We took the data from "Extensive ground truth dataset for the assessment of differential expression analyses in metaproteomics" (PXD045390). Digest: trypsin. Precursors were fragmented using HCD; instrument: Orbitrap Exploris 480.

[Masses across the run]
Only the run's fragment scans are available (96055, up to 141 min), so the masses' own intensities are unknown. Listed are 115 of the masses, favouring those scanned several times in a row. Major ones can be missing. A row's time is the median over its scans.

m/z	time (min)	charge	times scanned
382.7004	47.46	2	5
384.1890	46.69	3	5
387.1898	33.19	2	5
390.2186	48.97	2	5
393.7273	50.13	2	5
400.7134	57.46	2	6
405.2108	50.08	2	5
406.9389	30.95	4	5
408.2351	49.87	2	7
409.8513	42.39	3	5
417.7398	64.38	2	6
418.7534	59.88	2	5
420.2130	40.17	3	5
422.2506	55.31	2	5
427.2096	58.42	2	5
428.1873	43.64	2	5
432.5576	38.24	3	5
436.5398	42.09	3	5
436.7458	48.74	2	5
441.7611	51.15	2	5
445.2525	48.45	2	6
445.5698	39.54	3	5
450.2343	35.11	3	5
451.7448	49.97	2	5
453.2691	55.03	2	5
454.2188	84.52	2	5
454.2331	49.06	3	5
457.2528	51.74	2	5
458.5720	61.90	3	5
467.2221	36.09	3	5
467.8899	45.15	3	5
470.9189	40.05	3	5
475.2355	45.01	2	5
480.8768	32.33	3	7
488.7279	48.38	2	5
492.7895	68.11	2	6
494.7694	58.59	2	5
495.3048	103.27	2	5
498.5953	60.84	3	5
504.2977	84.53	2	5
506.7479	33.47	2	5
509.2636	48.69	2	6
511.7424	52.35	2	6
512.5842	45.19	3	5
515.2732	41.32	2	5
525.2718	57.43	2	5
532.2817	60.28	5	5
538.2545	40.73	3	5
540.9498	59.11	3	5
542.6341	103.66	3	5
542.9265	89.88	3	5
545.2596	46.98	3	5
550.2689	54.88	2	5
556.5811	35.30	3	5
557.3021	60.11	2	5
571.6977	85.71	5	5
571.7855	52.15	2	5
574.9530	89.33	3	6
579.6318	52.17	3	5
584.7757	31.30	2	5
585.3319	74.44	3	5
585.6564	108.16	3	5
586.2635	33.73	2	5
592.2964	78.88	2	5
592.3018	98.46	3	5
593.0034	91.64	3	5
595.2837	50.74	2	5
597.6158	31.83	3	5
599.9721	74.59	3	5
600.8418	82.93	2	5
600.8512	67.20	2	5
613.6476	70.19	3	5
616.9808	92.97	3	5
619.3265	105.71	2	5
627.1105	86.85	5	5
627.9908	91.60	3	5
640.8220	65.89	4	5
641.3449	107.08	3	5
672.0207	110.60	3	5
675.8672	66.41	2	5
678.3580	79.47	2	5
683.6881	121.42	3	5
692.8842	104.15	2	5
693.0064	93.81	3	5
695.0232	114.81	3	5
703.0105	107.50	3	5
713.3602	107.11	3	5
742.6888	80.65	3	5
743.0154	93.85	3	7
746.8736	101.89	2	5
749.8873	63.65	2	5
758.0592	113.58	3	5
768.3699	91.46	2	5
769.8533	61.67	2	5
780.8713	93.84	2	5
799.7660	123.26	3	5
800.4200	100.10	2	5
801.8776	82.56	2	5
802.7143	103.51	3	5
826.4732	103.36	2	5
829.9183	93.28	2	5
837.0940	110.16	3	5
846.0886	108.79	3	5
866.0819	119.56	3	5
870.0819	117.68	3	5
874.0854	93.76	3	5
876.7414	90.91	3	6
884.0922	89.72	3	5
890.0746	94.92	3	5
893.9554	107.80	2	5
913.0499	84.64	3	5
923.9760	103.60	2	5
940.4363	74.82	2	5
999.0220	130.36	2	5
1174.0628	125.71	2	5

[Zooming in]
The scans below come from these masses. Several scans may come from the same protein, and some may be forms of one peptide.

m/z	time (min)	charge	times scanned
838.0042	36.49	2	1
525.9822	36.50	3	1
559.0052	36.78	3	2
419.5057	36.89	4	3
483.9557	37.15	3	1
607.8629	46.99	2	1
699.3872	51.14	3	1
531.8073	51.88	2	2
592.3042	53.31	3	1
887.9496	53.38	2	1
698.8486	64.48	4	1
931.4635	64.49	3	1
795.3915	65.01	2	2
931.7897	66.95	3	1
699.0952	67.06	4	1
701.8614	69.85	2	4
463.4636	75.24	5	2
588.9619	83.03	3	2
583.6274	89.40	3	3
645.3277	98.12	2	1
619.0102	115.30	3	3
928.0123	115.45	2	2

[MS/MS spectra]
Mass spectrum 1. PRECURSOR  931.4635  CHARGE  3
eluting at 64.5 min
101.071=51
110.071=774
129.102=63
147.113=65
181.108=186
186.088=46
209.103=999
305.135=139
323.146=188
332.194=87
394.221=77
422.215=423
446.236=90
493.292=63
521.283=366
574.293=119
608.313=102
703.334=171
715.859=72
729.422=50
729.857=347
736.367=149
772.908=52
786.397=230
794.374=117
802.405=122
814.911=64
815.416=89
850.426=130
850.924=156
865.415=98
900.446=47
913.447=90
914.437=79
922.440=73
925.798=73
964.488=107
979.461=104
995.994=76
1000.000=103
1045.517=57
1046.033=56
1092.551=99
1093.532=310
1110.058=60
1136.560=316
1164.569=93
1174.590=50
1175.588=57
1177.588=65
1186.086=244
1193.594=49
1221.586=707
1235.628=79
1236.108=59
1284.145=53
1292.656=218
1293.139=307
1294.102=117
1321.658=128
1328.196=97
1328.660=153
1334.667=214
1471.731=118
Peak identities:
- 147.11: y1 +K
- 332.19: y3 +GQ
- 446.24: y4 +N
- 574.29: y5 +Q
- 703.33: y6 +E
- 802.41: y7 +V
- 1093.53: y9 +YQ
- 1164.57: y10 +A
- 1221.59: y11 +G
- 1334.67: y12 +I
- 1471.73: y13 +H
- 736.37: y13²⁺
- 850.92: y15²⁺ +TQ
- 964.49: y18²⁺ +GGI
- 1000.00: y19²⁺ +A
- 1136.56: y22²⁺ +SGE
- 1186.09: y23²⁺ +V
- 1235.63: y24²⁺ +V
- 1292.66: y25²⁺ +N
- 209.10: b2 +HA
- 323.15: b3 +N
- 422.22: b4 +V
- 521.28: b5 +V
- 608.31: b6 +S
- 794.37: b8 +GE
- 865.42: b9 +A
- 922.44: b10 +G
- 979.46: b11 +G
- 1092.55: b12 +I
- 1193.59: b13 +T
- 1321.66: b14 +Q
- 729.86: b15²⁺ +H
- 786.40: b16²⁺ +I
- 814.91: b17²⁺ +G
- 850.43: b18²⁺ +A
- 995.99: b20²⁺ +YQ
- 1045.52: b21²⁺ +V
- 1110.06: b22²⁺ +E
- 129.10: y1-H2O
- 913.45: y8-NH3
- 1177.59: y23-NH3²⁺
- 1284.15: y25-NH3²⁺
- 305.14: b3-H2O
- 1175.59: b13-H2O
- 181.11: a2
- 394.22: a4
- 493.29: a5
- 925.80: precursor-NH3³⁺
- 186.09: AN internal
- 101.07: immonium Q
- 110.07: immonium H
- 815.42: b17²⁺ M+1
Best match: HANVVSGEAGGITQHIGAYQVEQNGQK
Estimated confidence: 0.99
From: Translation initiation factor IF-2 (infB, Q1MN39, Rhizobium johnstonii)

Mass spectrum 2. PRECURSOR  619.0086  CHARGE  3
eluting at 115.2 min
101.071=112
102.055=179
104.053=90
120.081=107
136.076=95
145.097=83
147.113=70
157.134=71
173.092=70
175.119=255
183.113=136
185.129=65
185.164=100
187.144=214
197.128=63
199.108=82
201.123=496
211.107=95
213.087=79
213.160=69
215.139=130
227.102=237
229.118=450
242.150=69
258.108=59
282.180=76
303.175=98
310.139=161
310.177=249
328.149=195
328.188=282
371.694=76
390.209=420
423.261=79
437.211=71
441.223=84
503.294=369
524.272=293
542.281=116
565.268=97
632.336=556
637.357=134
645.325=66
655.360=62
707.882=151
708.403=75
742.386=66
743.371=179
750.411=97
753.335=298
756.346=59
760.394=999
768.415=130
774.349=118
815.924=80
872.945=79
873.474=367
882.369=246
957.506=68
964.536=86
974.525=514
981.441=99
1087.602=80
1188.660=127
Peak identities:
- 175.12: y1 +R
- 303.18: y2 +Q
- 390.21: y3 +S
- 503.29: y4 +L
- 632.34: y5 +E
- 760.39: y6 +Q
- 873.47: y7 +I
- 974.53: y8 +T
- 1087.60: y9 +I
- 1188.66: y10 +T
- 707.88: y12²⁺ +PE
- 229.12: b2 +EV
- 328.19: b3 +V
- 768.42: b7
- 742.39: y6-H2O
- 743.37: y6-NH3
- 371.69: y6-H2O²⁺
- 957.51: y8-NH3
- 211.11: b2-H2O
- 310.18: b3-H2O
- 423.26: b4-H2O
- 750.41: b7-H2O
- 964.54: b9-H2O
- 102.06: a1
- 201.12: a2
- 185.16: VL-CO internal
- 187.14: TI-CO internal
- 197.13: TI-H2O internal
- 199.11: PE-CO internal
- 213.16: VL internal
- 215.14: TI internal
- 227.10: PE internal
- 242.15: IQ internal
- 258.11: QE internal
- 310.14: PET-H2O internal
- 328.15: PET internal
- 542.28: PETIT internal
- 101.07: immonium Q
Best match: EVVLPETITIQELSQR
Estimated confidence: 0.99
From: Translation initiation factor IF-2 (infB, Q1MN39, Rhizobium johnstonii)
Likely also present: TAETELEVVEGMQFDR (3+), giving b2 173.09, y3 437.21, y6 753.34, b7 774.35, y8 981.44

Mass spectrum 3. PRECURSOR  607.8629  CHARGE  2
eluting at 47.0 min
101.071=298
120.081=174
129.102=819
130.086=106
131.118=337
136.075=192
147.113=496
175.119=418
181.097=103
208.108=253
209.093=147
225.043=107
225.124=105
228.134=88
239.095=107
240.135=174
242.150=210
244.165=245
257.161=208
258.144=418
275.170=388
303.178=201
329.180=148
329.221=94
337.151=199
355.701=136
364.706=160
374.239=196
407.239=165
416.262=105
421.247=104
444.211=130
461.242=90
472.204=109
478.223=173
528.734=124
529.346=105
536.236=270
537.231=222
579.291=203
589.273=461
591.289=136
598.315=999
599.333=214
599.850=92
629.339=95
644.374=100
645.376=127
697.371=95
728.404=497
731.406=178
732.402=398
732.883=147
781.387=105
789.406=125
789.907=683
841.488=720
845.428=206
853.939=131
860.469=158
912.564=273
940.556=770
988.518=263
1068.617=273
Peak identities:
- 147.11: y1 +K
- 275.17: y2 +Q
- 374.24: y3 +V
- 629.34: b7
- 728.40: b8 +V
- 364.71: b8²⁺
- 841.49: b9 +L
- 421.25: b9²⁺
- 940.56: b10 +V
- 1068.62: b11 +Q
- 129.10: y1-H2O
- 130.09: y1-NH3
- 257.16: y2-H2O
- 258.14: y2-NH3
- 355.70: b8-H2O²⁺
- 912.56: a10
- 101.07: immonium Q
Best match: GRGSVATVLVQK
Estimated confidence: 0.85
From: Translation initiation factor IF-2 (infB, Q1MN39, Rhizobium johnstonii)
Likely also present: QPQQSDLIQR (2+), giving y1 175.12, y2 303.18, y3 416.26, y4 529.35, y5 644.37, y6 731.41

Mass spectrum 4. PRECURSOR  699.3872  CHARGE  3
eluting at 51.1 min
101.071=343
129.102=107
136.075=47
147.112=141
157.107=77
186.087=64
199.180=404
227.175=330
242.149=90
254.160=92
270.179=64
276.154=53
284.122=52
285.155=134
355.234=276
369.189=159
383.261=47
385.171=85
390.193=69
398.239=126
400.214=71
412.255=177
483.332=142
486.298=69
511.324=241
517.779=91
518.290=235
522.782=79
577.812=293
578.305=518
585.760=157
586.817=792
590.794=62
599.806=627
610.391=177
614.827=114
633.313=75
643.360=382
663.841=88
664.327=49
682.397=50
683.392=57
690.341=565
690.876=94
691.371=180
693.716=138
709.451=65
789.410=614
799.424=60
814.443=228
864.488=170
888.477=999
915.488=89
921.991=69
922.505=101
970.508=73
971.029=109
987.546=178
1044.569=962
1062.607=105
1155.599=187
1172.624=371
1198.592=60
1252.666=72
Peak identities:
- 1062.61: y12
- 864.49: y20²⁺
- 921.99: y21²⁺ +D
- 970.51: y22²⁺ +P
- 254.16: b2 +RP
- 369.19: b3 +D
- 517.78: b11²⁺
- 799.42: b18²⁺
- 157.11: y1-H2O
- 789.41: b9-H2O
- 693.72: precursor-NH3³⁺
Best match: RPDAAGAPAARPAPGAAVPGAVR
Estimated confidence: 0.60
From: Translation initiation factor IF-2 (infB, Q1MN39, Rhizobium johnstonii), if the peptide is right
Likely also present: ILQGVVVGDKNEK (2+), giving y1 147.11, b2 227.18, y2 276.15, b3 355.23, b4 412.26, b5 511.32, y4 518.29, b6 610.39, y6 690.34, y8 888.48, y9 987.55, y10 1044.57, y11 1172.62

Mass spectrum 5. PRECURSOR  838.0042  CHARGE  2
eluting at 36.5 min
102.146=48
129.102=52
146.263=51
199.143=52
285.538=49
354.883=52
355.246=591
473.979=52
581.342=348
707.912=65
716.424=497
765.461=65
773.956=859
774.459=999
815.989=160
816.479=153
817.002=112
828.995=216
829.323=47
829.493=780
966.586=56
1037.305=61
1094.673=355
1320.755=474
Peak identities:
- 1094.67: y10
- 1320.76: y12 +PE
- 199.14: b2 +VV
- 355.25: b3 +R
- 581.34: b5 +PE
- 716.42: b13²⁺
- 129.10: y1-H2O
- 707.91: b13-NH3²⁺
- 829.00: precursor-H2O²⁺
- 829.49: precursor-NH3²⁺
Best match: VVRPEPAKPVTTRPK
Estimated confidence: 0.90
From: Translation initiation factor IF-2 (infB, Q1MN39, Rhizobium johnstonii)

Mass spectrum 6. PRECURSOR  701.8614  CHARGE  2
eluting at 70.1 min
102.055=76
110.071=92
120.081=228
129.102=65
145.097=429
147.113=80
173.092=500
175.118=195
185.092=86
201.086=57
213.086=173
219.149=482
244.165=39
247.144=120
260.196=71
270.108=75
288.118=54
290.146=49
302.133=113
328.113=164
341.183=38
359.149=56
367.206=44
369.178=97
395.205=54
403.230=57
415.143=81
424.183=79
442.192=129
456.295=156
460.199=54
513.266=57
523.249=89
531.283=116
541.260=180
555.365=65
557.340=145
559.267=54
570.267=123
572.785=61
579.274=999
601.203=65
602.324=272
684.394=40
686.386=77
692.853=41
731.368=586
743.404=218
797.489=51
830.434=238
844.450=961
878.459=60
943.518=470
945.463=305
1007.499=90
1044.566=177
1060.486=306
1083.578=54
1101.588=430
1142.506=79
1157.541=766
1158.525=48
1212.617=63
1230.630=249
Peak identities:
- 175.12: y1 +R
- 290.15: y2 +D
- 403.23: y3 +L
- 531.28: y4 +Q
- 602.32: y5 +A
- 731.37: y6 +E
- 844.45: y7 +I
- 943.52: y8 +V
- 1044.57: y9 +T
- 1101.59: y10 +G
- 1230.63: y11 +E
- 173.09: b2 +TA
- 302.13: b3 +E
- 460.20: b5 +GT
- 559.27: b6 +V
- 1083.58: y10-H2O
- 1212.62: y11-H2O
- 442.19: b5-H2O
- 541.26: b6-H2O
- 145.10: a2
- 692.85: precursor-H2O²⁺
- 201.09: AE internal
- 270.11: EGT-H2O internal
- 288.12: EGT internal
- 102.06: immonium E
Best match: TAEGTVIEAQLDR
Estimated confidence: 0.99
From: Translation initiation factor IF-2 (infB, Q1MN39, Rhizobium johnstonii)

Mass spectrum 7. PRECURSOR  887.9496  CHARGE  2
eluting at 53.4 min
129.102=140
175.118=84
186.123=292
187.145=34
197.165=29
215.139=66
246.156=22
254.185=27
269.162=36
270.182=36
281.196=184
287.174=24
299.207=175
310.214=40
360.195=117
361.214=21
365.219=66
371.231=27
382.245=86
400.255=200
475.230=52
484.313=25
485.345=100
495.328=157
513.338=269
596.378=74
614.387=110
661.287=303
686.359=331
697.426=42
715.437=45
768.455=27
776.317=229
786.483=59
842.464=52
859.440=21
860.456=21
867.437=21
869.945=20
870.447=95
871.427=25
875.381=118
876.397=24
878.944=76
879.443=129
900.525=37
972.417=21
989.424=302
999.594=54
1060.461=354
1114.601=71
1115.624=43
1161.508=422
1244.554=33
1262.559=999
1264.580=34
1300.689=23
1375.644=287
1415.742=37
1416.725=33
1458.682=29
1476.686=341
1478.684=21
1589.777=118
Peak identities:
- 175.12: y1 +R
- 246.16: y2 +A
- 360.20: y3 +N
- 475.23: y4 +D
- 661.29: y6 +GE
- 776.32: y7 +D
- 875.38: y8 +V
- 989.42: y9 +N
- 1060.46: y10 +A
- 1161.51: y11 +T
- 1262.56: y12 +T
- 1375.64: y13 +I
- 1476.69: y14 +T
- 1589.78: y15 +L
- 859.44: y16²⁺ +K
- 186.12: b2 +GK
- 299.21: b3 +L
- 400.26: b4 +T
- 513.34: b5 +I
- 614.39: b6 +T
- 715.44: b7 +T
- 786.48: b8 +A
- 900.53: b9 +N
- 999.59: b10 +V
- 1114.60: b11 +D
- 1300.69: b13 +GE
- 972.42: y9-NH3
- 1244.55: y12-H2O
- 1458.68: y14-H2O
- 281.20: b3-H2O
- 382.25: b4-H2O
- 495.33: b5-H2O
- 596.38: b6-H2O
- 697.43: b7-H2O
- 768.46: b8-H2O
- 485.35: a5
- 878.94: precursor-H2O²⁺
- 879.44: precursor-NH3²⁺
- 187.15: LT-CO internal
- 215.14: LT internal
Best match: GKLTITTANVDGEDNAR
Estimated confidence: 0.99
From: Translation initiation factor IF-2 (infB, Q1MN39, Rhizobium johnstonii)

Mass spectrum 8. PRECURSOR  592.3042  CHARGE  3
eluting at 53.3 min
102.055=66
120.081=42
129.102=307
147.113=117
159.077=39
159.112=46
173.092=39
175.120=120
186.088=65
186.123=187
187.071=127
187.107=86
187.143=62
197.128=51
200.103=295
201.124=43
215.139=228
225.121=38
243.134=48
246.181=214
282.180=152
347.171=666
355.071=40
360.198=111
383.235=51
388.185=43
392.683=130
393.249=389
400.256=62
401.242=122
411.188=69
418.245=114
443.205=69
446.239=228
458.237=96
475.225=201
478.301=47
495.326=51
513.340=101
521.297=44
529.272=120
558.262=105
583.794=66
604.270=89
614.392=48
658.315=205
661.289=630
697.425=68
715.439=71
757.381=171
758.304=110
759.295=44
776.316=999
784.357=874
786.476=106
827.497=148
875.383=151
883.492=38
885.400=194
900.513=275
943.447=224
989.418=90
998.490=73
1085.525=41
Same neutral mass as scan 7, in a different charge state and at about the same time. Recurring here: that scan's b9, y1, y3, y4, y6, y7, y8 and y9.
Peak identities:
- 175.12: y1 +R
- 360.20: y3 +NA
- 475.23: y4 +D
- 604.27: y5 +E
- 661.29: y6 +G
- 776.32: y7 +D
- 875.38: y8 +V
- 989.42: y9 +N
- 186.12: b2 +GK
- 400.26: b4 +LT
- 513.34: b5 +I
- 614.39: b6 +T
- 715.44: b7 +T
- 786.48: b8 +A
- 900.51: b9 +N
- 758.30: y7-H2O
- 759.30: y7-NH3
- 282.18: b3-NH3
- 495.33: b5-H2O
- 697.43: b7-H2O
- 883.49: b9-NH3
- 388.19: TTAN internal
- 102.06: immonium E
Best match: GKLTITTANVDGEDNAR
Estimated confidence: 0.99
From: Translation initiation factor IF-2 (infB, Q1MN39, Rhizobium johnstonii)
Likely also present: ELGEVEAGPER (2+), giving b2 243.13, y4 458.24, y5 529.27, y6 658.32, y7 757.38, y9 943.45

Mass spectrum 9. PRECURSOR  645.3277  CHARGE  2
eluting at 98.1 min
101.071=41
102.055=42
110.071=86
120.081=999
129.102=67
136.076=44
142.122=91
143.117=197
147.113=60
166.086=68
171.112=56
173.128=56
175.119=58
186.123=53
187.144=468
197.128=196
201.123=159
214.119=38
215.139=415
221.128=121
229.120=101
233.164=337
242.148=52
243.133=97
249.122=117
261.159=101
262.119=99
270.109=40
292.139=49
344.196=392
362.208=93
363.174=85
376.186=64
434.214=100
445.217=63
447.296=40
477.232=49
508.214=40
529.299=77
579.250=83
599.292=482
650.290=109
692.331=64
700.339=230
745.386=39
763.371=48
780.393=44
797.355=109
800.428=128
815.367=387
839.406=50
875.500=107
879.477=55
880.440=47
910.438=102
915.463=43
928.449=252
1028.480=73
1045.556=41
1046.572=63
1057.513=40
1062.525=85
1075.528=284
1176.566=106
Peak identities:
- 166.09: y1 +F
- 445.22: y4 +HAA
- 599.29: y6 +PG
- 700.34: y7 +T
- 815.37: y8 +D
- 928.45: y9 +I
- 1075.53: y10 +F
- 1176.57: y11 +T
- 215.14: b2 +IT
- 362.21: b3 +F
- 797.36: y8-H2O
- 910.44: y9-H2O
- 1057.51: y10-H2O
- 197.13: b2-H2O
- 344.20: b3-H2O
- 187.14: a2
- 201.12: ID-CO internal
- 221.13: TF-CO internal
- 229.12: ID internal
- 233.16: FI-CO internal
- 249.12: TF internal
- 261.16: FI internal
- 292.14: PGH internal
- 363.17: PGHA internal
- 376.19: FID internal
- 434.21: PGHAA internal
- 477.23: TFID internal
- 110.07: immonium H
- 120.08: immonium F
Best match: ITFIDTPGHAAF
Estimated confidence: 0.98
From: Translation initiation factor IF-2 (infB, Q1MN39, Rhizobium johnstonii)

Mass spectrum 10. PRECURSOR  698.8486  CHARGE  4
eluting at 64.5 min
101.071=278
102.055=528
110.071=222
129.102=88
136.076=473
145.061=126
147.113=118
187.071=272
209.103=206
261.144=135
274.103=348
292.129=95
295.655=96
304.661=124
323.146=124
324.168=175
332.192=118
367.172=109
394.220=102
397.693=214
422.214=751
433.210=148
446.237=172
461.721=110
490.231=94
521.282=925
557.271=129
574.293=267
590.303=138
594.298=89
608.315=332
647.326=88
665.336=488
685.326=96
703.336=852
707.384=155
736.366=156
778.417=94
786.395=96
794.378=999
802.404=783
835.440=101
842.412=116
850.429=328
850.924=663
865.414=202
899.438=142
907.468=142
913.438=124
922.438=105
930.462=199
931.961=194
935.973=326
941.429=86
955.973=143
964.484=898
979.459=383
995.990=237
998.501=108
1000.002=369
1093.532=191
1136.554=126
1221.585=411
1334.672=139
Same neutral mass as scan 1, at another charge and at about the same time. Recurring here: that scan's y9, y11, y12, y13²⁺, y15²⁺, y18²⁺, y19²⁺ and y22²⁺.
Peak identities:
- 147.11: y1 +K
- 332.19: y3 +GQ
- 446.24: y4 +N
- 574.29: y5 +Q
- 703.34: y6 +E
- 802.40: y7 +V
- 930.46: y8 +Q
- 1093.53: y9 +Y
- 1221.59: y11 +GA
- 1334.67: y12 +I
- 736.37: y13²⁺ +H
- 850.92: y15²⁺ +TQ
- 907.47: y16²⁺ +I
- 935.97: y17²⁺ +G
- 964.48: y18²⁺ +G
- 1000.00: y19²⁺ +A
- 1136.55: y22²⁺ +SGE
- 209.10: b2 +HA
- 323.15: b3 +N
- 422.21: b4 +V
- 521.28: b5 +V
- 261.14: b5²⁺
- 608.32: b6 +S
- 304.66: b6²⁺
- 665.34: b7 +G
- 794.38: b8 +E
- 397.69: b8²⁺
- 865.41: b9 +A
- 433.21: b9²⁺
- 922.44: b10 +G
- 461.72: b10²⁺
- 979.46: b11 +G
- 490.23: b11²⁺
- 786.40: b16²⁺
- 850.43: b18²⁺ +GA
- 931.96: b19²⁺ +Y
- 995.99: b20²⁺ +Q
- 129.10: y1-H2O
- 557.27: y5-NH3
- 685.33: y6-H2O
- 913.44: y8-NH3
- 842.41: y15-NH3²⁺
- 955.97: y18-NH3²⁺
- 590.30: b6-H2O
- 295.66: b6-H2O²⁺
- 647.33: b7-H2O
- 324.17: b7-H2O²⁺
- 394.22: a4
- 145.06: SG internal
- 187.07: GE internal
- 274.10: SGE internal
- 292.13: YQ internal
- 367.17: TQH internal
- 101.07: immonium Q
- 102.06: immonium E
- 110.07: immonium H
- 136.08: immonium Y
Best match: HANVVSGEAGGITQHIGAYQVEQNGQK
Estimated confidence: 0.99
From: Translation initiation factor IF-2 (infB, Q1MN39, Rhizobium johnstonii)

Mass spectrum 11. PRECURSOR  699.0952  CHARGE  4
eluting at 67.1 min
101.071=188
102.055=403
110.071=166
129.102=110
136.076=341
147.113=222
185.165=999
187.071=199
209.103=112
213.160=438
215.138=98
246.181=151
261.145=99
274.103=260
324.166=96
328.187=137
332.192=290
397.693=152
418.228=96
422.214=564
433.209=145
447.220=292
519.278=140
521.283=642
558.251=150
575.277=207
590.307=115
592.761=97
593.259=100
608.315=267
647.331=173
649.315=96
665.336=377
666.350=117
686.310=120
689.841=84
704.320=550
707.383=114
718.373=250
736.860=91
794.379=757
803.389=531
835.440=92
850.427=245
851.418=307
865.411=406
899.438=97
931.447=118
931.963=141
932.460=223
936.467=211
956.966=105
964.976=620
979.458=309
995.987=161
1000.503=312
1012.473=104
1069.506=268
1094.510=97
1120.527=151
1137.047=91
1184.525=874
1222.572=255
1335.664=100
Relative to scan 1, the neutral mass is about 0.98 Da heavier. The peaks in common include that scan's b6, b8, b9, b11, b18²⁺, b20²⁺, y1 and y3. Moved by the same mass: that scan's y4 to 447.22, y5 to 575.28, y6 to 704.32, y7 to 803.39, y9 to 1094.51.
Peak identities:
- 147.11: y1 +K
- 332.19: y3 +GQ
- 447.22: y4 +N(deam)
- 575.28: y5 +Q
- 704.32: y6 +E
- 803.39: y7 +V
- 931.45: y8 +Q
- 1094.51: y9 +Y
- 1222.57: y11 +GA
- 1335.66: y12 +I
- 736.86: y13²⁺ +H
- 851.42: y15²⁺ +TQ
- 936.47: y17²⁺ +GI
- 964.98: y18²⁺ +G
- 1000.50: y19²⁺ +A
- 1137.05: y22²⁺ +SGE
- 209.10: b2 +HA
- 422.21: b4 +NV
- 521.28: b5 +V
- 261.15: b5²⁺
- 608.32: b6 +S
- 665.34: b7 +G
- 794.38: b8 +E
- 397.69: b8²⁺
- 865.41: b9 +A
- 433.21: b9²⁺
- 979.46: b11 +GG
- 850.43: b18²⁺
- 931.96: b19²⁺ +Y
- 995.99: b20²⁺ +Q
- 129.10: y1-H2O
- 558.25: y5-NH3
- 686.31: y6-H2O
- 899.44: y16-NH3²⁺
- 590.31: b6-H2O
- 647.33: b7-H2O
- 324.17: b7-H2O²⁺
- 187.07: GE internal
- 215.14: IT internal
- 274.10: SGE internal
- 101.07: immonium Q
- 102.06: immonium E
- 110.07: immonium H
- 136.08: immonium Y
- 932.46: b19²⁺ M+1
Best match: HANVVSGEAGGITQHIGAYQVEQN(deam)GQK
Estimated confidence: 0.99
From: Translation initiation factor IF-2 (infB, Q1MN39, Rhizobium johnstonii)

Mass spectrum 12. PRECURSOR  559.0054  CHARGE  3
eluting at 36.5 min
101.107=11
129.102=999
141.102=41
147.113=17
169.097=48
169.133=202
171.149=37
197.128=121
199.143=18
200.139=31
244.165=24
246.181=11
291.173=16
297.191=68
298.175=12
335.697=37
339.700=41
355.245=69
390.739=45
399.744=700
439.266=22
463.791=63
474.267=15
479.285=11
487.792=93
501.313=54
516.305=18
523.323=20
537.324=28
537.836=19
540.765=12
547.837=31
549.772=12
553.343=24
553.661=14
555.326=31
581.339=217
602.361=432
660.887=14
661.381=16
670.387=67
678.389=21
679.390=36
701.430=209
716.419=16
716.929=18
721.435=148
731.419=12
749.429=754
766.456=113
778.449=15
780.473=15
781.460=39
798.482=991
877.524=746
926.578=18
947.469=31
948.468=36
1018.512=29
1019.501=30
The same neutral mass as scan 5, in a different charge state and at about the same time. Shared peaks include that scan's b2, b3, b5 and b13²⁺.
Peak identities:
- 147.11: y1 +K
- 244.17: y2 +P
- 501.31: y4 +TR
- 602.36: y5 +T
- 701.43: y6 +V
- 798.48: y7 +P
- 399.74: y7²⁺
- 926.58: y8 +K
- 463.79: y8²⁺
- 547.84: y10²⁺ +PA
- 660.89: y12²⁺ +PE
- 199.14: b2 +VV
- 355.25: b3 +R
- 581.34: b5 +PE
- 291.17: b5²⁺
- 678.39: b6 +P
- 339.70: b6²⁺
- 749.43: b7 +A
- 877.52: b8 +K
- 439.27: b8²⁺
- 487.79: b9²⁺ +P
- 537.32: b10²⁺ +V
- 716.42: b13²⁺ +TTR
- 129.10: y1-H2O
- 780.47: y7-H2O
- 781.46: y7-NH3
- 390.74: y7-H2O²⁺
- 731.42: b7-H2O
- 171.15: a2
- 553.34: a5
- 721.44: a7
- 141.10: PA-CO internal
- 169.10: PA internal
- 169.13: PV-CO internal
- 197.13: PV internal
- 200.14: AK internal
- 297.19: PAK internal
- 298.18: PVT internal
- 555.33: PVTTR internal
- 101.11: immonium K
Best match: VVRPEPAKPVTTRPK
Estimated confidence: 0.99
From: Translation initiation factor IF-2 (infB, Q1MN39, Rhizobium johnstonii)

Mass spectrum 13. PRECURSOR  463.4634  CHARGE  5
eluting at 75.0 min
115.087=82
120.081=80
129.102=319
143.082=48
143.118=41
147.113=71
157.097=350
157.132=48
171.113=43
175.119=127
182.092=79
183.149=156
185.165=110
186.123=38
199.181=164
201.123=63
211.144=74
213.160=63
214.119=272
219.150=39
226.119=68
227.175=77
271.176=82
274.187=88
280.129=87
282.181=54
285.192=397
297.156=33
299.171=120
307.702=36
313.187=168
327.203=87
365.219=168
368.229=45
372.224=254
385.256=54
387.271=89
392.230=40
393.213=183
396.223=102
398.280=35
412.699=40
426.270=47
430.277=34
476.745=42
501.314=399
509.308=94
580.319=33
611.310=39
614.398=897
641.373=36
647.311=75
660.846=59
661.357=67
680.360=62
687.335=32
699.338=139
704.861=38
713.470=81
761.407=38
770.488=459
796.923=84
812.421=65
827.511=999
Peak identities:
- 147.11: y1 +K
- 372.22: y3 +PQ
- 687.34: y6 +EAD
- 412.70: y7²⁺ +H
- 476.75: y8²⁺ +K
- 704.86: y12²⁺
- 761.41: y13²⁺ +I
- 796.92: y14²⁺ +A
- 143.08: b2 +AA
- 299.17: b4 +GV
- 396.22: b5 +P
- 509.31: b6 +I
- 129.10: y1-H2O
- 182.09: b3-H2O
- 115.09: a2
- 271.18: a4
- 368.23: a5
Best match: AAGVPIIVAINKVDKHEADPQK
Estimated confidence: 0.90
From: Translation initiation factor IF-2 (infB, Q1MN39, Rhizobium johnstonii)
Likely also present: VGGVLNIVR (2+), giving b2 157.10, y1 175.12, b3 214.12, y2 274.19, b4 313.19, y3 387.27, b5 426.27, y4 501.31, y5 614.40, y6 713.47, y7 770.49, y8 827.51

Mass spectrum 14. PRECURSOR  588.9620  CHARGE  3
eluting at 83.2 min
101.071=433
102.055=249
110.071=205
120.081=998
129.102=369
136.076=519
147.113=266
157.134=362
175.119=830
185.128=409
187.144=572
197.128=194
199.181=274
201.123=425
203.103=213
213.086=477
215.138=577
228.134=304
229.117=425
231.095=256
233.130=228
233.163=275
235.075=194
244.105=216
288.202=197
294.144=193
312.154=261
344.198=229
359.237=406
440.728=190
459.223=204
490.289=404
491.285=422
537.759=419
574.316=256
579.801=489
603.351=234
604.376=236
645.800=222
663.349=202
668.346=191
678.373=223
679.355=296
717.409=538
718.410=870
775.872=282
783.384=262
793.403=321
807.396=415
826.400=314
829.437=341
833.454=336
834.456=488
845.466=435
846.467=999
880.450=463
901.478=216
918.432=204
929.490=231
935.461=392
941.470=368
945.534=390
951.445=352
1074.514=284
Peak identities:
- 175.12: y1 +R
- 783.38: y7
- 1074.51: y10 +PGH
- 537.76: y10²⁺
- 645.80: y12²⁺ +DT
- 775.87: y14²⁺ +FI
- 826.40: y15²⁺ +T
- 215.14: b2 +IT
- 312.15: y5-H2O²⁺
- 197.13: b2-H2O
- 344.20: b3-H2O
- 187.14: a2
- 110.07: immonium H
- 120.08: immonium F
Best match: ITFIDTPGHAAFTAM(ox)R
Estimated confidence: 0.90
From: Translation initiation factor IF-2 (infB, Q1MN39, Rhizobium johnstonii)

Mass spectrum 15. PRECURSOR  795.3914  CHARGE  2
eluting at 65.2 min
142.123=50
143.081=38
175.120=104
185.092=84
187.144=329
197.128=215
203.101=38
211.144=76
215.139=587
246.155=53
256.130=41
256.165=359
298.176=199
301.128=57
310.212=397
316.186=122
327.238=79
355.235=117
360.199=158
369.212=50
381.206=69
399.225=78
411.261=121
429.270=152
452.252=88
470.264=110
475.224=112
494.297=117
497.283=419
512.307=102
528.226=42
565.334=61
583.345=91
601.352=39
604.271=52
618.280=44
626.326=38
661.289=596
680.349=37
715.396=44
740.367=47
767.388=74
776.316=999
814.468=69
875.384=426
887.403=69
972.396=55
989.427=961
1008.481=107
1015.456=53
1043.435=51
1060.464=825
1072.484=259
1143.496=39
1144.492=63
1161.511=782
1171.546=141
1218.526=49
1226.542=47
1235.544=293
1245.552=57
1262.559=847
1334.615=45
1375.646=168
Compared with scan 7, this peptide measures about 185.12 Da lighter. The peaks in common include scan 7's y6, y7, y8, y9, y10, y11, y12 and y13. Shifted by that mass: that scan's b4 to 215.14 (b2 here), b6 to 429.27 (b4 here), b8 to 601.35 (b6 here), b9 to 715.40 (b7 here), b10 to 814.47 (b8 here).
Peak identities:
- 175.12: y1 +R
- 246.16: y2 +A
- 360.20: y3 +N
- 475.22: y4 +D
- 604.27: y5 +E
- 661.29: y6 +G
- 776.32: y7 +D
- 875.38: y8 +V
- 989.43: y9 +N
- 1060.46: y10 +A
- 1161.51: y11 +T
- 1262.56: y12 +T
- 1375.65: y13 +I
- 215.14: b2 +LT
- 429.27: b4 +IT
- 601.35: b6 +TA
- 715.40: b7 +N
- 814.47: b8 +V
- 972.40: y9-NH3
- 1043.44: y10-NH3
- 1143.50: y11-H2O
- 1144.49: y11-NH3
- 197.13: b2-H2O
- 310.21: b3-H2O
- 411.26: b4-H2O
- 512.31: b5-H2O
- 583.35: b6-H2O
- 187.14: a2
- 185.09: TT-H2O internal
- 203.10: TT internal
- 298.18: TIT-H2O internal
- 316.19: TIT internal
Best match: LTITTANVDGEDNAR
Estimated confidence: 0.99
From: Translation initiation factor IF-2 (infB, Q1MN39, Rhizobium johnstonii)
Likely also present: AALVYGQM(ox)NEPPGAR (2+), giving b2 143.08, b3 256.17, b4 355.24, y5 497.28, y6 626.33, y7 740.37, y8 887.40, y9 1015.46, y10 1072.48, y11 1235.54, y12 1334.62

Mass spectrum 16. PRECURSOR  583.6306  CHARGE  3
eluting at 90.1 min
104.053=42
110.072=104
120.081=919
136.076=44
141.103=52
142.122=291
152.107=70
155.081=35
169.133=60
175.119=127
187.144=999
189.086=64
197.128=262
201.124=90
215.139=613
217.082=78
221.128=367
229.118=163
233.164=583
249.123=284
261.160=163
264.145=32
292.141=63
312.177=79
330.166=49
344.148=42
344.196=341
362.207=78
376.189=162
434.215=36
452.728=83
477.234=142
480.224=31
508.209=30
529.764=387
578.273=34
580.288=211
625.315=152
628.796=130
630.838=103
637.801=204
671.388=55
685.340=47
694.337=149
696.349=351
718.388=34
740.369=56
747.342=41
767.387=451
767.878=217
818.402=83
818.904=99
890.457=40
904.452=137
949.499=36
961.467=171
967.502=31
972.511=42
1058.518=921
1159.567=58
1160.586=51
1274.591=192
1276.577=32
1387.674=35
Relative to scan 14, the neutral mass is about 15.99 Da lighter. The peaks in common include scan 14's b2 and y1. Moved by the same mass, divided by the ion's charge: scan 14's y7 to 767.39, y10 to 1058.52, y10²⁺ to 529.76, y12²⁺ to 637.80, y14²⁺ to 767.88.
Peak identities:
- 175.12: y1 +R
- 625.32: y5
- 696.35: y6 +A
- 767.39: y7 +A
- 904.45: y8 +H
- 452.73: y8²⁺
- 961.47: y9 +G
- 1058.52: y10 +P
- 529.76: y10²⁺
- 1159.57: y11 +T
- 580.29: y11²⁺
- 1274.59: y12 +D
- 637.80: y12²⁺
- 1387.67: y13 +I
- 694.34: y13²⁺
- 767.88: y14²⁺ +F
- 818.40: y15²⁺ +T
- 215.14: b2 +IT
- 362.21: b3 +F
- 628.80: y12-H2O²⁺
- 685.34: y13-H2O²⁺
- 197.13: b2-H2O
- 344.20: b3-H2O
- 187.14: a2
- 155.08: PG internal
- 189.09: DT-CO internal
- 201.12: ID-CO internal
- 217.08: DT internal
- 221.13: TF-CO internal
- 229.12: ID internal
- 233.16: FI-CO internal
- 249.12: TF internal
- 261.16: FI internal
- 292.14: PGH internal
- 330.17: IDT internal
- 376.19: FID internal
- 434.22: PGHAA internal
- 477.23: TFID internal
- 104.05: immonium M
- 110.07: immonium H
- 120.08: immonium F
- 818.90: y15²⁺ M+1
Best match: ITFIDTPGHAAFTAMR
Estimated confidence: 0.99
From: Translation initiation factor IF-2 (infB, Q1MN39, Rhizobium johnstonii)

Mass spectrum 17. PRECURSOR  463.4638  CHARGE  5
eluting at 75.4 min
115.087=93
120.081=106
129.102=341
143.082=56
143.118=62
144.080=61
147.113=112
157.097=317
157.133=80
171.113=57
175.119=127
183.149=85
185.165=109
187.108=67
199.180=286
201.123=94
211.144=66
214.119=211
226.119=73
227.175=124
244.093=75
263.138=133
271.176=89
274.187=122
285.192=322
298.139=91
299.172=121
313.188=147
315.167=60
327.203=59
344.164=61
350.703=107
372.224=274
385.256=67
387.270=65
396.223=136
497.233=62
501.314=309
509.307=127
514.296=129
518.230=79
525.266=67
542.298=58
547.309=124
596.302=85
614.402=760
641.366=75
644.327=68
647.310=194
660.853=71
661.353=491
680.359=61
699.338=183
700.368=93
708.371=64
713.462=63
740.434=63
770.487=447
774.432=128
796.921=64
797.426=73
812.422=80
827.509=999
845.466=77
The same precursor as scan 13 and at about the same time. Recurring here: scan 13's b2, b4, b5, b6, y1, y3 and y14²⁺.
Peak identities:
- 147.11: y1 +K
- 372.22: y3 +PQ
- 344.16: y6²⁺ +EAD
- 796.92: y14²⁺
- 143.08: b2 +AA
- 299.17: b4 +GV
- 396.22: b5 +P
- 509.31: b6 +I
- 129.10: y1-H2O
- 115.09: a2
- 271.18: a4
- 797.43: y14²⁺ M+1
Best match: AAGVPIIVAINKVDKHEADPQK
Estimated confidence: 0.90
From: Translation initiation factor IF-2 (infB, Q1MN39, Rhizobium johnstonii)
Likely also present: VGGVLNIVR (2+), giving b2 157.10, y1 175.12, b3 214.12, y2 274.19, b4 313.19, y3 387.27, y4 501.31, y5 614.40, y6 713.46, y7 770.49, y8 827.51

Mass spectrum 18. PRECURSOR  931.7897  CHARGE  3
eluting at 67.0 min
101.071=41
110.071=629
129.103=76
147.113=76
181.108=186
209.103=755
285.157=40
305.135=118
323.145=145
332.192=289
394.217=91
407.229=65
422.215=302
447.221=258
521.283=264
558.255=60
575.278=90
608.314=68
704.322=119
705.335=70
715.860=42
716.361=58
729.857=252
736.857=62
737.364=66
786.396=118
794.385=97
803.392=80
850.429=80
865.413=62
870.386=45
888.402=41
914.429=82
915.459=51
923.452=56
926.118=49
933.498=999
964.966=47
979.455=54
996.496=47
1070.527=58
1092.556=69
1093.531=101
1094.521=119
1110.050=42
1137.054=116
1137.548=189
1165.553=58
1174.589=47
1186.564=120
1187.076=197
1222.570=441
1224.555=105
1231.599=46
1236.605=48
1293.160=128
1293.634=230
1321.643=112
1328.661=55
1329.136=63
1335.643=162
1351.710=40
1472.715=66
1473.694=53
Same neutral mass as scan 11, in a different charge state and at about the same time. Recurring here: scan 11's y6, y7, y9, y11, y12, y13²⁺, y18²⁺ and y22²⁺.
Peak identities:
- 147.11: y1 +K
- 332.19: y3 +GQ
- 447.22: y4 +N(deam)
- 575.28: y5 +Q
- 704.32: y6 +E
- 803.39: y7 +V
- 1094.52: y9 +YQ
- 1165.55: y10 +A
- 1222.57: y11 +G
- 1335.64: y12 +I
- 1472.72: y13 +H
- 736.86: y13²⁺
- 964.97: y18²⁺
- 1093.53: y21²⁺ +GEA
- 1137.05: y22²⁺ +S
- 1186.56: y23²⁺ +V
- 1328.66: y26²⁺ +ANV
- 209.10: b2 +HA
- 323.15: b3 +N
- 422.22: b4 +V
- 521.28: b5 +V
- 608.31: b6 +S
- 794.39: b8 +GE
- 865.41: b9 +A
- 979.46: b11 +GG
- 1092.56: b12 +I
- 1321.64: b14 +TQ
- 729.86: b15²⁺ +H
- 786.40: b16²⁺ +I
- 850.43: b18²⁺ +GA
- 1110.05: b22²⁺
- 1231.60: b24²⁺ +QN(deam)
- 129.10: y1-H2O
- 558.26: y5-NH3
- 914.43: y8-NH3
- 305.14: b3-H2O
- 923.45: b19-NH3²⁺
- 181.11: a2
- 394.22: a4
- 926.12: precursor-NH3³⁺
- 285.16: ANV internal
- 101.07: immonium Q
- 110.07: immonium H
- 737.36: y13²⁺ M+1
- 1137.55: y22²⁺ M+1
Best match: HANVVSGEAGGITQHIGAYQVEQN(deam)GQK
Estimated confidence: 0.99
From: Translation initiation factor IF-2 (infB, Q1MN39, Rhizobium johnstonii)

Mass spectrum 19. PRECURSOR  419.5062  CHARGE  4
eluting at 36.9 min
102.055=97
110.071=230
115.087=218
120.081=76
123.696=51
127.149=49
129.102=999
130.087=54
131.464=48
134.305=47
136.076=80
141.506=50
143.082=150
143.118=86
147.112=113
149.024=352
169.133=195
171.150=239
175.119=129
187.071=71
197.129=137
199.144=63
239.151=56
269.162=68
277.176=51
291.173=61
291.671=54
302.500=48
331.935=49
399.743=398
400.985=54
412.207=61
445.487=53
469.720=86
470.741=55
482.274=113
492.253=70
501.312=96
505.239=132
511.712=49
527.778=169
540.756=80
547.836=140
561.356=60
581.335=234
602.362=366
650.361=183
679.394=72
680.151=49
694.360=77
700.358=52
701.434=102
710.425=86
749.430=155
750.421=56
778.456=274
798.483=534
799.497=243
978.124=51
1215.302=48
The same neutral mass as scan 12, in a different charge state and at about the same time. Recurring here: that scan's b7, y1, y4, y5, y6, y7, y7²⁺ and y10²⁺.
Peak identities:
- 147.11: y1 +K
- 501.31: y4 +TRP
- 602.36: y5 +T
- 701.43: y6 +V
- 798.48: y7 +P
- 399.74: y7²⁺
- 547.84: y10²⁺ +PAK
- 199.14: b2 +VV
- 581.34: b5 +RPE
- 291.17: b5²⁺
- 749.43: b7 +PA
- 129.10: y1-H2O
- 130.09: y1-NH3
- 171.15: a2
- 482.27: VRPE internal
- 102.06: immonium E
Best match: VVRPEPAKPVTTRPK
Estimated confidence: 0.99
From: Translation initiation factor IF-2 (infB, Q1MN39, Rhizobium johnstonii)

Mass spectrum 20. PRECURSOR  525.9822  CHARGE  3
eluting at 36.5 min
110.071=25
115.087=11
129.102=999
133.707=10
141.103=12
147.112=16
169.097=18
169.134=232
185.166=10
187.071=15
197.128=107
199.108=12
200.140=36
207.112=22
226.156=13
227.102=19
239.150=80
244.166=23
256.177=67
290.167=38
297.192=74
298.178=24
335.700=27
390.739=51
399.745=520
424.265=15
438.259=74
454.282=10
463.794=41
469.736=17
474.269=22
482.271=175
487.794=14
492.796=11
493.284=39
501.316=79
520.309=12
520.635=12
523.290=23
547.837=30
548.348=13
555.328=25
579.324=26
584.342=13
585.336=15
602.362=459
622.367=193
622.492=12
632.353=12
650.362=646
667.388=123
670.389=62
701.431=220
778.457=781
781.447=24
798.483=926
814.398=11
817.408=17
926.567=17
Compared with scan 12, the neutral mass is about 99.07 Da lighter. Shared peaks include that scan's y4, y5, y6, y7, y7²⁺, y8, y8²⁺ and y10²⁺. Moved by the same mass, divided by the ion's charge: that scan's b3 to 256.18 (b2 here), b5 to 482.27 (b4 here), b6 to 579.32 (b5 here), b6²⁺ to 290.17 (b5²⁺ here), b7 to 650.36 (b6 here).
Peak identities:
- 147.11: y1 +K
- 244.17: y2 +P
- 501.32: y4 +TR
- 602.36: y5 +T
- 701.43: y6 +V
- 798.48: y7 +P
- 399.75: y7²⁺
- 926.57: y8 +K
- 463.79: y8²⁺
- 547.84: y10²⁺ +PA
- 256.18: b2 +VR
- 482.27: b4 +PE
- 579.32: b5 +P
- 290.17: b5²⁺
- 650.36: b6 +A
- 778.46: b7 +K
- 438.26: b8²⁺ +P
- 487.79: b9²⁺ +V
- 129.10: y1-H2O
- 226.16: y2-H2O
- 585.34: y5-NH3
- 781.45: y7-NH3
- 390.74: y7-H2O²⁺
- 239.15: b2-NH3
- 632.35: b6-H2O
- 622.37: a6
- 520.31: precursor-NH3³⁺
- 141.10: PA-CO internal
- 169.10: PA internal
- 169.13: PV-CO internal
- 197.13: PV internal
- 199.11: PE-CO internal
- 200.14: AK internal
- 227.10: PE internal
- 297.19: PAK internal
- 298.18: PVT internal
- 523.29: PEPAK internal
- 555.33: PVTTR internal
Best match: VRPEPAKPVTTRPK
Estimated confidence: 0.99
From: Translation initiation factor IF-2 (infB, Q1MN39, Rhizobium johnstonii)

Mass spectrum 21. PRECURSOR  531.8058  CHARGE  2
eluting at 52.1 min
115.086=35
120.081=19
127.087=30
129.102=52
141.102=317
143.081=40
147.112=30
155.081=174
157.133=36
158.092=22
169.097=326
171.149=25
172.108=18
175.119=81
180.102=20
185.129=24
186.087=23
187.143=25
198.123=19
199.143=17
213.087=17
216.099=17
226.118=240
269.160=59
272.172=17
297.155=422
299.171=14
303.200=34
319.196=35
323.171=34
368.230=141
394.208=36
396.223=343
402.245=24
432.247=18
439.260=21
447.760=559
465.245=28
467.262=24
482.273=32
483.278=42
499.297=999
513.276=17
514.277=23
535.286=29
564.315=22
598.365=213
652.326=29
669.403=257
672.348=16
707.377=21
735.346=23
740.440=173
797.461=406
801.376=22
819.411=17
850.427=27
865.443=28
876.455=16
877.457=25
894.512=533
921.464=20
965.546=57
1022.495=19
Peak identities:
- 175.12: y1 +R
- 402.25: y4 +GAV
- 499.30: y5 +P
- 598.37: y6 +V
- 669.40: y7 +A
- 740.44: y8 +A
- 797.46: y9 +G
- 894.51: y10 +P
- 447.76: y10²⁺
- 965.55: y11 +A
- 483.28: y11²⁺
- 169.10: b2 +PA
- 323.17: b4 +PG
- 394.21: b5 +A
- 465.25: b6 +A
- 564.32: b7 +V
- 158.09: y1-NH3
- 482.27: y5-NH3
- 141.10: a2
- 115.09: AA-CO internal
- 127.09: PG-CO internal
- 143.08: AA internal
- 155.08: PG internal
- 226.12: APG internal
- 297.16: APGA internal
- 299.17: GAAV internal
- 396.22: PGAAV internal
Best match: PAPGAAVPGAVR
Estimated confidence: 0.99
From: Translation initiation factor IF-2 (infB, Q1MN39, Rhizobium johnstonii)

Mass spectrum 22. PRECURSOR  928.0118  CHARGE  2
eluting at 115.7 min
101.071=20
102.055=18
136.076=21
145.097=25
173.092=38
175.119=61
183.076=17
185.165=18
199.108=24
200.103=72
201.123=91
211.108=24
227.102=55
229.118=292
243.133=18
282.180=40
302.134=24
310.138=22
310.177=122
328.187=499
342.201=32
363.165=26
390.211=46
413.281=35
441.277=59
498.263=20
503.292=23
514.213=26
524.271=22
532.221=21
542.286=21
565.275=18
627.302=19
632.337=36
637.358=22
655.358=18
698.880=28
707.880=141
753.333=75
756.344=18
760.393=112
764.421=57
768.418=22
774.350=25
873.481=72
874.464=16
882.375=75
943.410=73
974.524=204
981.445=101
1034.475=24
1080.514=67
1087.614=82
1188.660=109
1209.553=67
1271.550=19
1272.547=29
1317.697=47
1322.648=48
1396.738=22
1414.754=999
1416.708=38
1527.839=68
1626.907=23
The same neutral mass as scan 2, in a different charge state and at about the same time. Recurring here: scan 2's y4, y5, y6, y7, y8, y9, y10 and y12²⁺.
Peak identities:
- 175.12: y1 +R
- 390.21: y3 +SQ
- 503.29: y4 +L
- 632.34: y5 +E
- 760.39: y6 +Q
- 873.48: y7 +I
- 974.52: y8 +T
- 1087.61: y9 +I
- 1188.66: y10 +T
- 1317.70: y11 +E
- 1414.75: y12 +P
- 707.88: y12²⁺
- 1527.84: y13 +L
- 764.42: y13²⁺
- 1626.91: y14 +V
- 229.12: b2 +EV
- 328.19: b3 +V
- 441.28: b4 +L
- 768.42: b7 +PET
- 1396.74: y12-H2O
- 698.88: y12-H2O²⁺
- 211.11: b2-H2O
- 310.18: b3-H2O
- 102.06: a1
- 201.12: a2
- 199.11: PE-CO internal
- 227.10: PE internal
- 243.13: EL internal
- 542.29: PETIT internal
- 101.07: immonium Q
Best match: EVVLPETITIQELSQR
Estimated confidence: 0.99
From: Translation initiation factor IF-2 (infB, Q1MN39, Rhizobium johnstonii)
Likely also present: TAETELEVVEGMQFDR (2+), giving b2 173.09, b3 302.13, b5 532.22, y4 565.28, y6 753.33, b7 774.35, y7 882.38, y8 981.45, y9 1080.51, y10 1209.55, y11 1322.65

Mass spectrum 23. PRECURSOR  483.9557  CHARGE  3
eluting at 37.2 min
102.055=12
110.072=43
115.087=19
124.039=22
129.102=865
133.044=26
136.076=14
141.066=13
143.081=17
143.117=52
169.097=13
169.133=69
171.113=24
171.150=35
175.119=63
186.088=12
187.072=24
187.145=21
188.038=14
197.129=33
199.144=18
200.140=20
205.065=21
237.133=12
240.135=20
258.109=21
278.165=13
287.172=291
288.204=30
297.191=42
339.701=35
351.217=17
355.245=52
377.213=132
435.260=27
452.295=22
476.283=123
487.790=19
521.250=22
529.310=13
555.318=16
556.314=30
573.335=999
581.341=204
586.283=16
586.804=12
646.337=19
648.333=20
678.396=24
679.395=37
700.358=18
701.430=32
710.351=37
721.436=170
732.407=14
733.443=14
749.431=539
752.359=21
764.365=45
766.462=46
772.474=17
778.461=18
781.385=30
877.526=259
Compared with scan 5, this peptide measures about 225.15 Da lighter. Shared peaks include that scan's b2, b3 and b5.
Peak identities:
- 175.12: y1 +R
- 377.21: y3 +TT
- 476.28: y4 +V
- 573.34: y5 +P
- 287.17: y5²⁺
- 701.43: y6 +K
- 351.22: y6²⁺
- 772.47: y7 +A
- 435.26: y8²⁺ +P
- 199.14: b2 +VV
- 355.25: b3 +R
- 452.30: b4 +P
- 581.34: b5 +E
- 678.40: b6 +P
- 339.70: b6²⁺
- 749.43: b7 +A
- 877.53: b8 +K
- 487.79: b9²⁺ +P
- 556.31: y5-NH3
- 278.17: y5-H2O²⁺
- 732.41: b7-NH3
- 171.15: a2
- 721.44: a7
- 169.10: PA internal
- 169.13: PV-CO internal
- 197.13: PV internal
- 200.14: AK internal
- 297.19: PAK internal
- 102.06: immonium E
Best match: VVRPEPAKPVTTR
Estimated confidence: 0.99
From: Translation initiation factor IF-2 (infB, Q1MN39, Rhizobium johnstonii)

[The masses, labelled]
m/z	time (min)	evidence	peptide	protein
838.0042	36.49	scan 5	VVRPEPAKPVTTRPK	infB
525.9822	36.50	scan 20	VRPEPAKPVTTRPK	infB
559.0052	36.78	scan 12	VVRPEPAKPVTTRPK	infB
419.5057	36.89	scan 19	VVRPEPAKPVTTRPK	infB
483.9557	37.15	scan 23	VVRPEPAKPVTTR	infB
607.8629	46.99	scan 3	GRGSVATVLVQK	infB
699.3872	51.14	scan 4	RPDAAGAPAARPAPGAAVPGAVR (uncertain)	infB, if the peptide is right
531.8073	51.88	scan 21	PAPGAAVPGAVR	infB
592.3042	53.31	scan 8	GKLTITTANVDGEDNAR	infB
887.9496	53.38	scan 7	GKLTITTANVDGEDNAR	infB
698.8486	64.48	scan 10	HANVVSGEAGGITQHIGAYQVEQNGQK	infB
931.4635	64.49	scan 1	HANVVSGEAGGITQHIGAYQVEQNGQK	infB
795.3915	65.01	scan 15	LTITTANVDGEDNAR	infB
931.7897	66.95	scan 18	HANVVSGEAGGITQHIGAYQVEQN(deam)GQK	infB
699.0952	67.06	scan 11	HANVVSGEAGGITQHIGAYQVEQN(deam)GQK	infB
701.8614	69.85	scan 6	TAEGTVIEAQLDR	infB
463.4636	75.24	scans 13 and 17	AAGVPIIVAINKVDKHEADPQK	infB
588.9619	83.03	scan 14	ITFIDTPGHAAFTAM(ox)R	infB
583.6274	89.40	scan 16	ITFIDTPGHAAFTAMR	infB
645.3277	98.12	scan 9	ITFIDTPGHAAF	infB
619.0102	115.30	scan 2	EVVLPETITIQELSQR	infB
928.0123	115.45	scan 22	EVVLPETITIQELSQR	infB

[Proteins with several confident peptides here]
- Scans 1, 2, 3, 5, 6, 7, 8, 9, 10, 11, 12, 13, 14, 15, 16, 17, 18, 19, 20, 21, 22 and 23: 13 peptides of Translation initiation factor IF-2 (infB, Q1MN39, Rhizobium johnstonii). These scans cover residues 234-245, 268-282, 290-306, 335-350, 439-481, 514-535 and 590-614 of its 917 residues. Scan 4 may belong here too.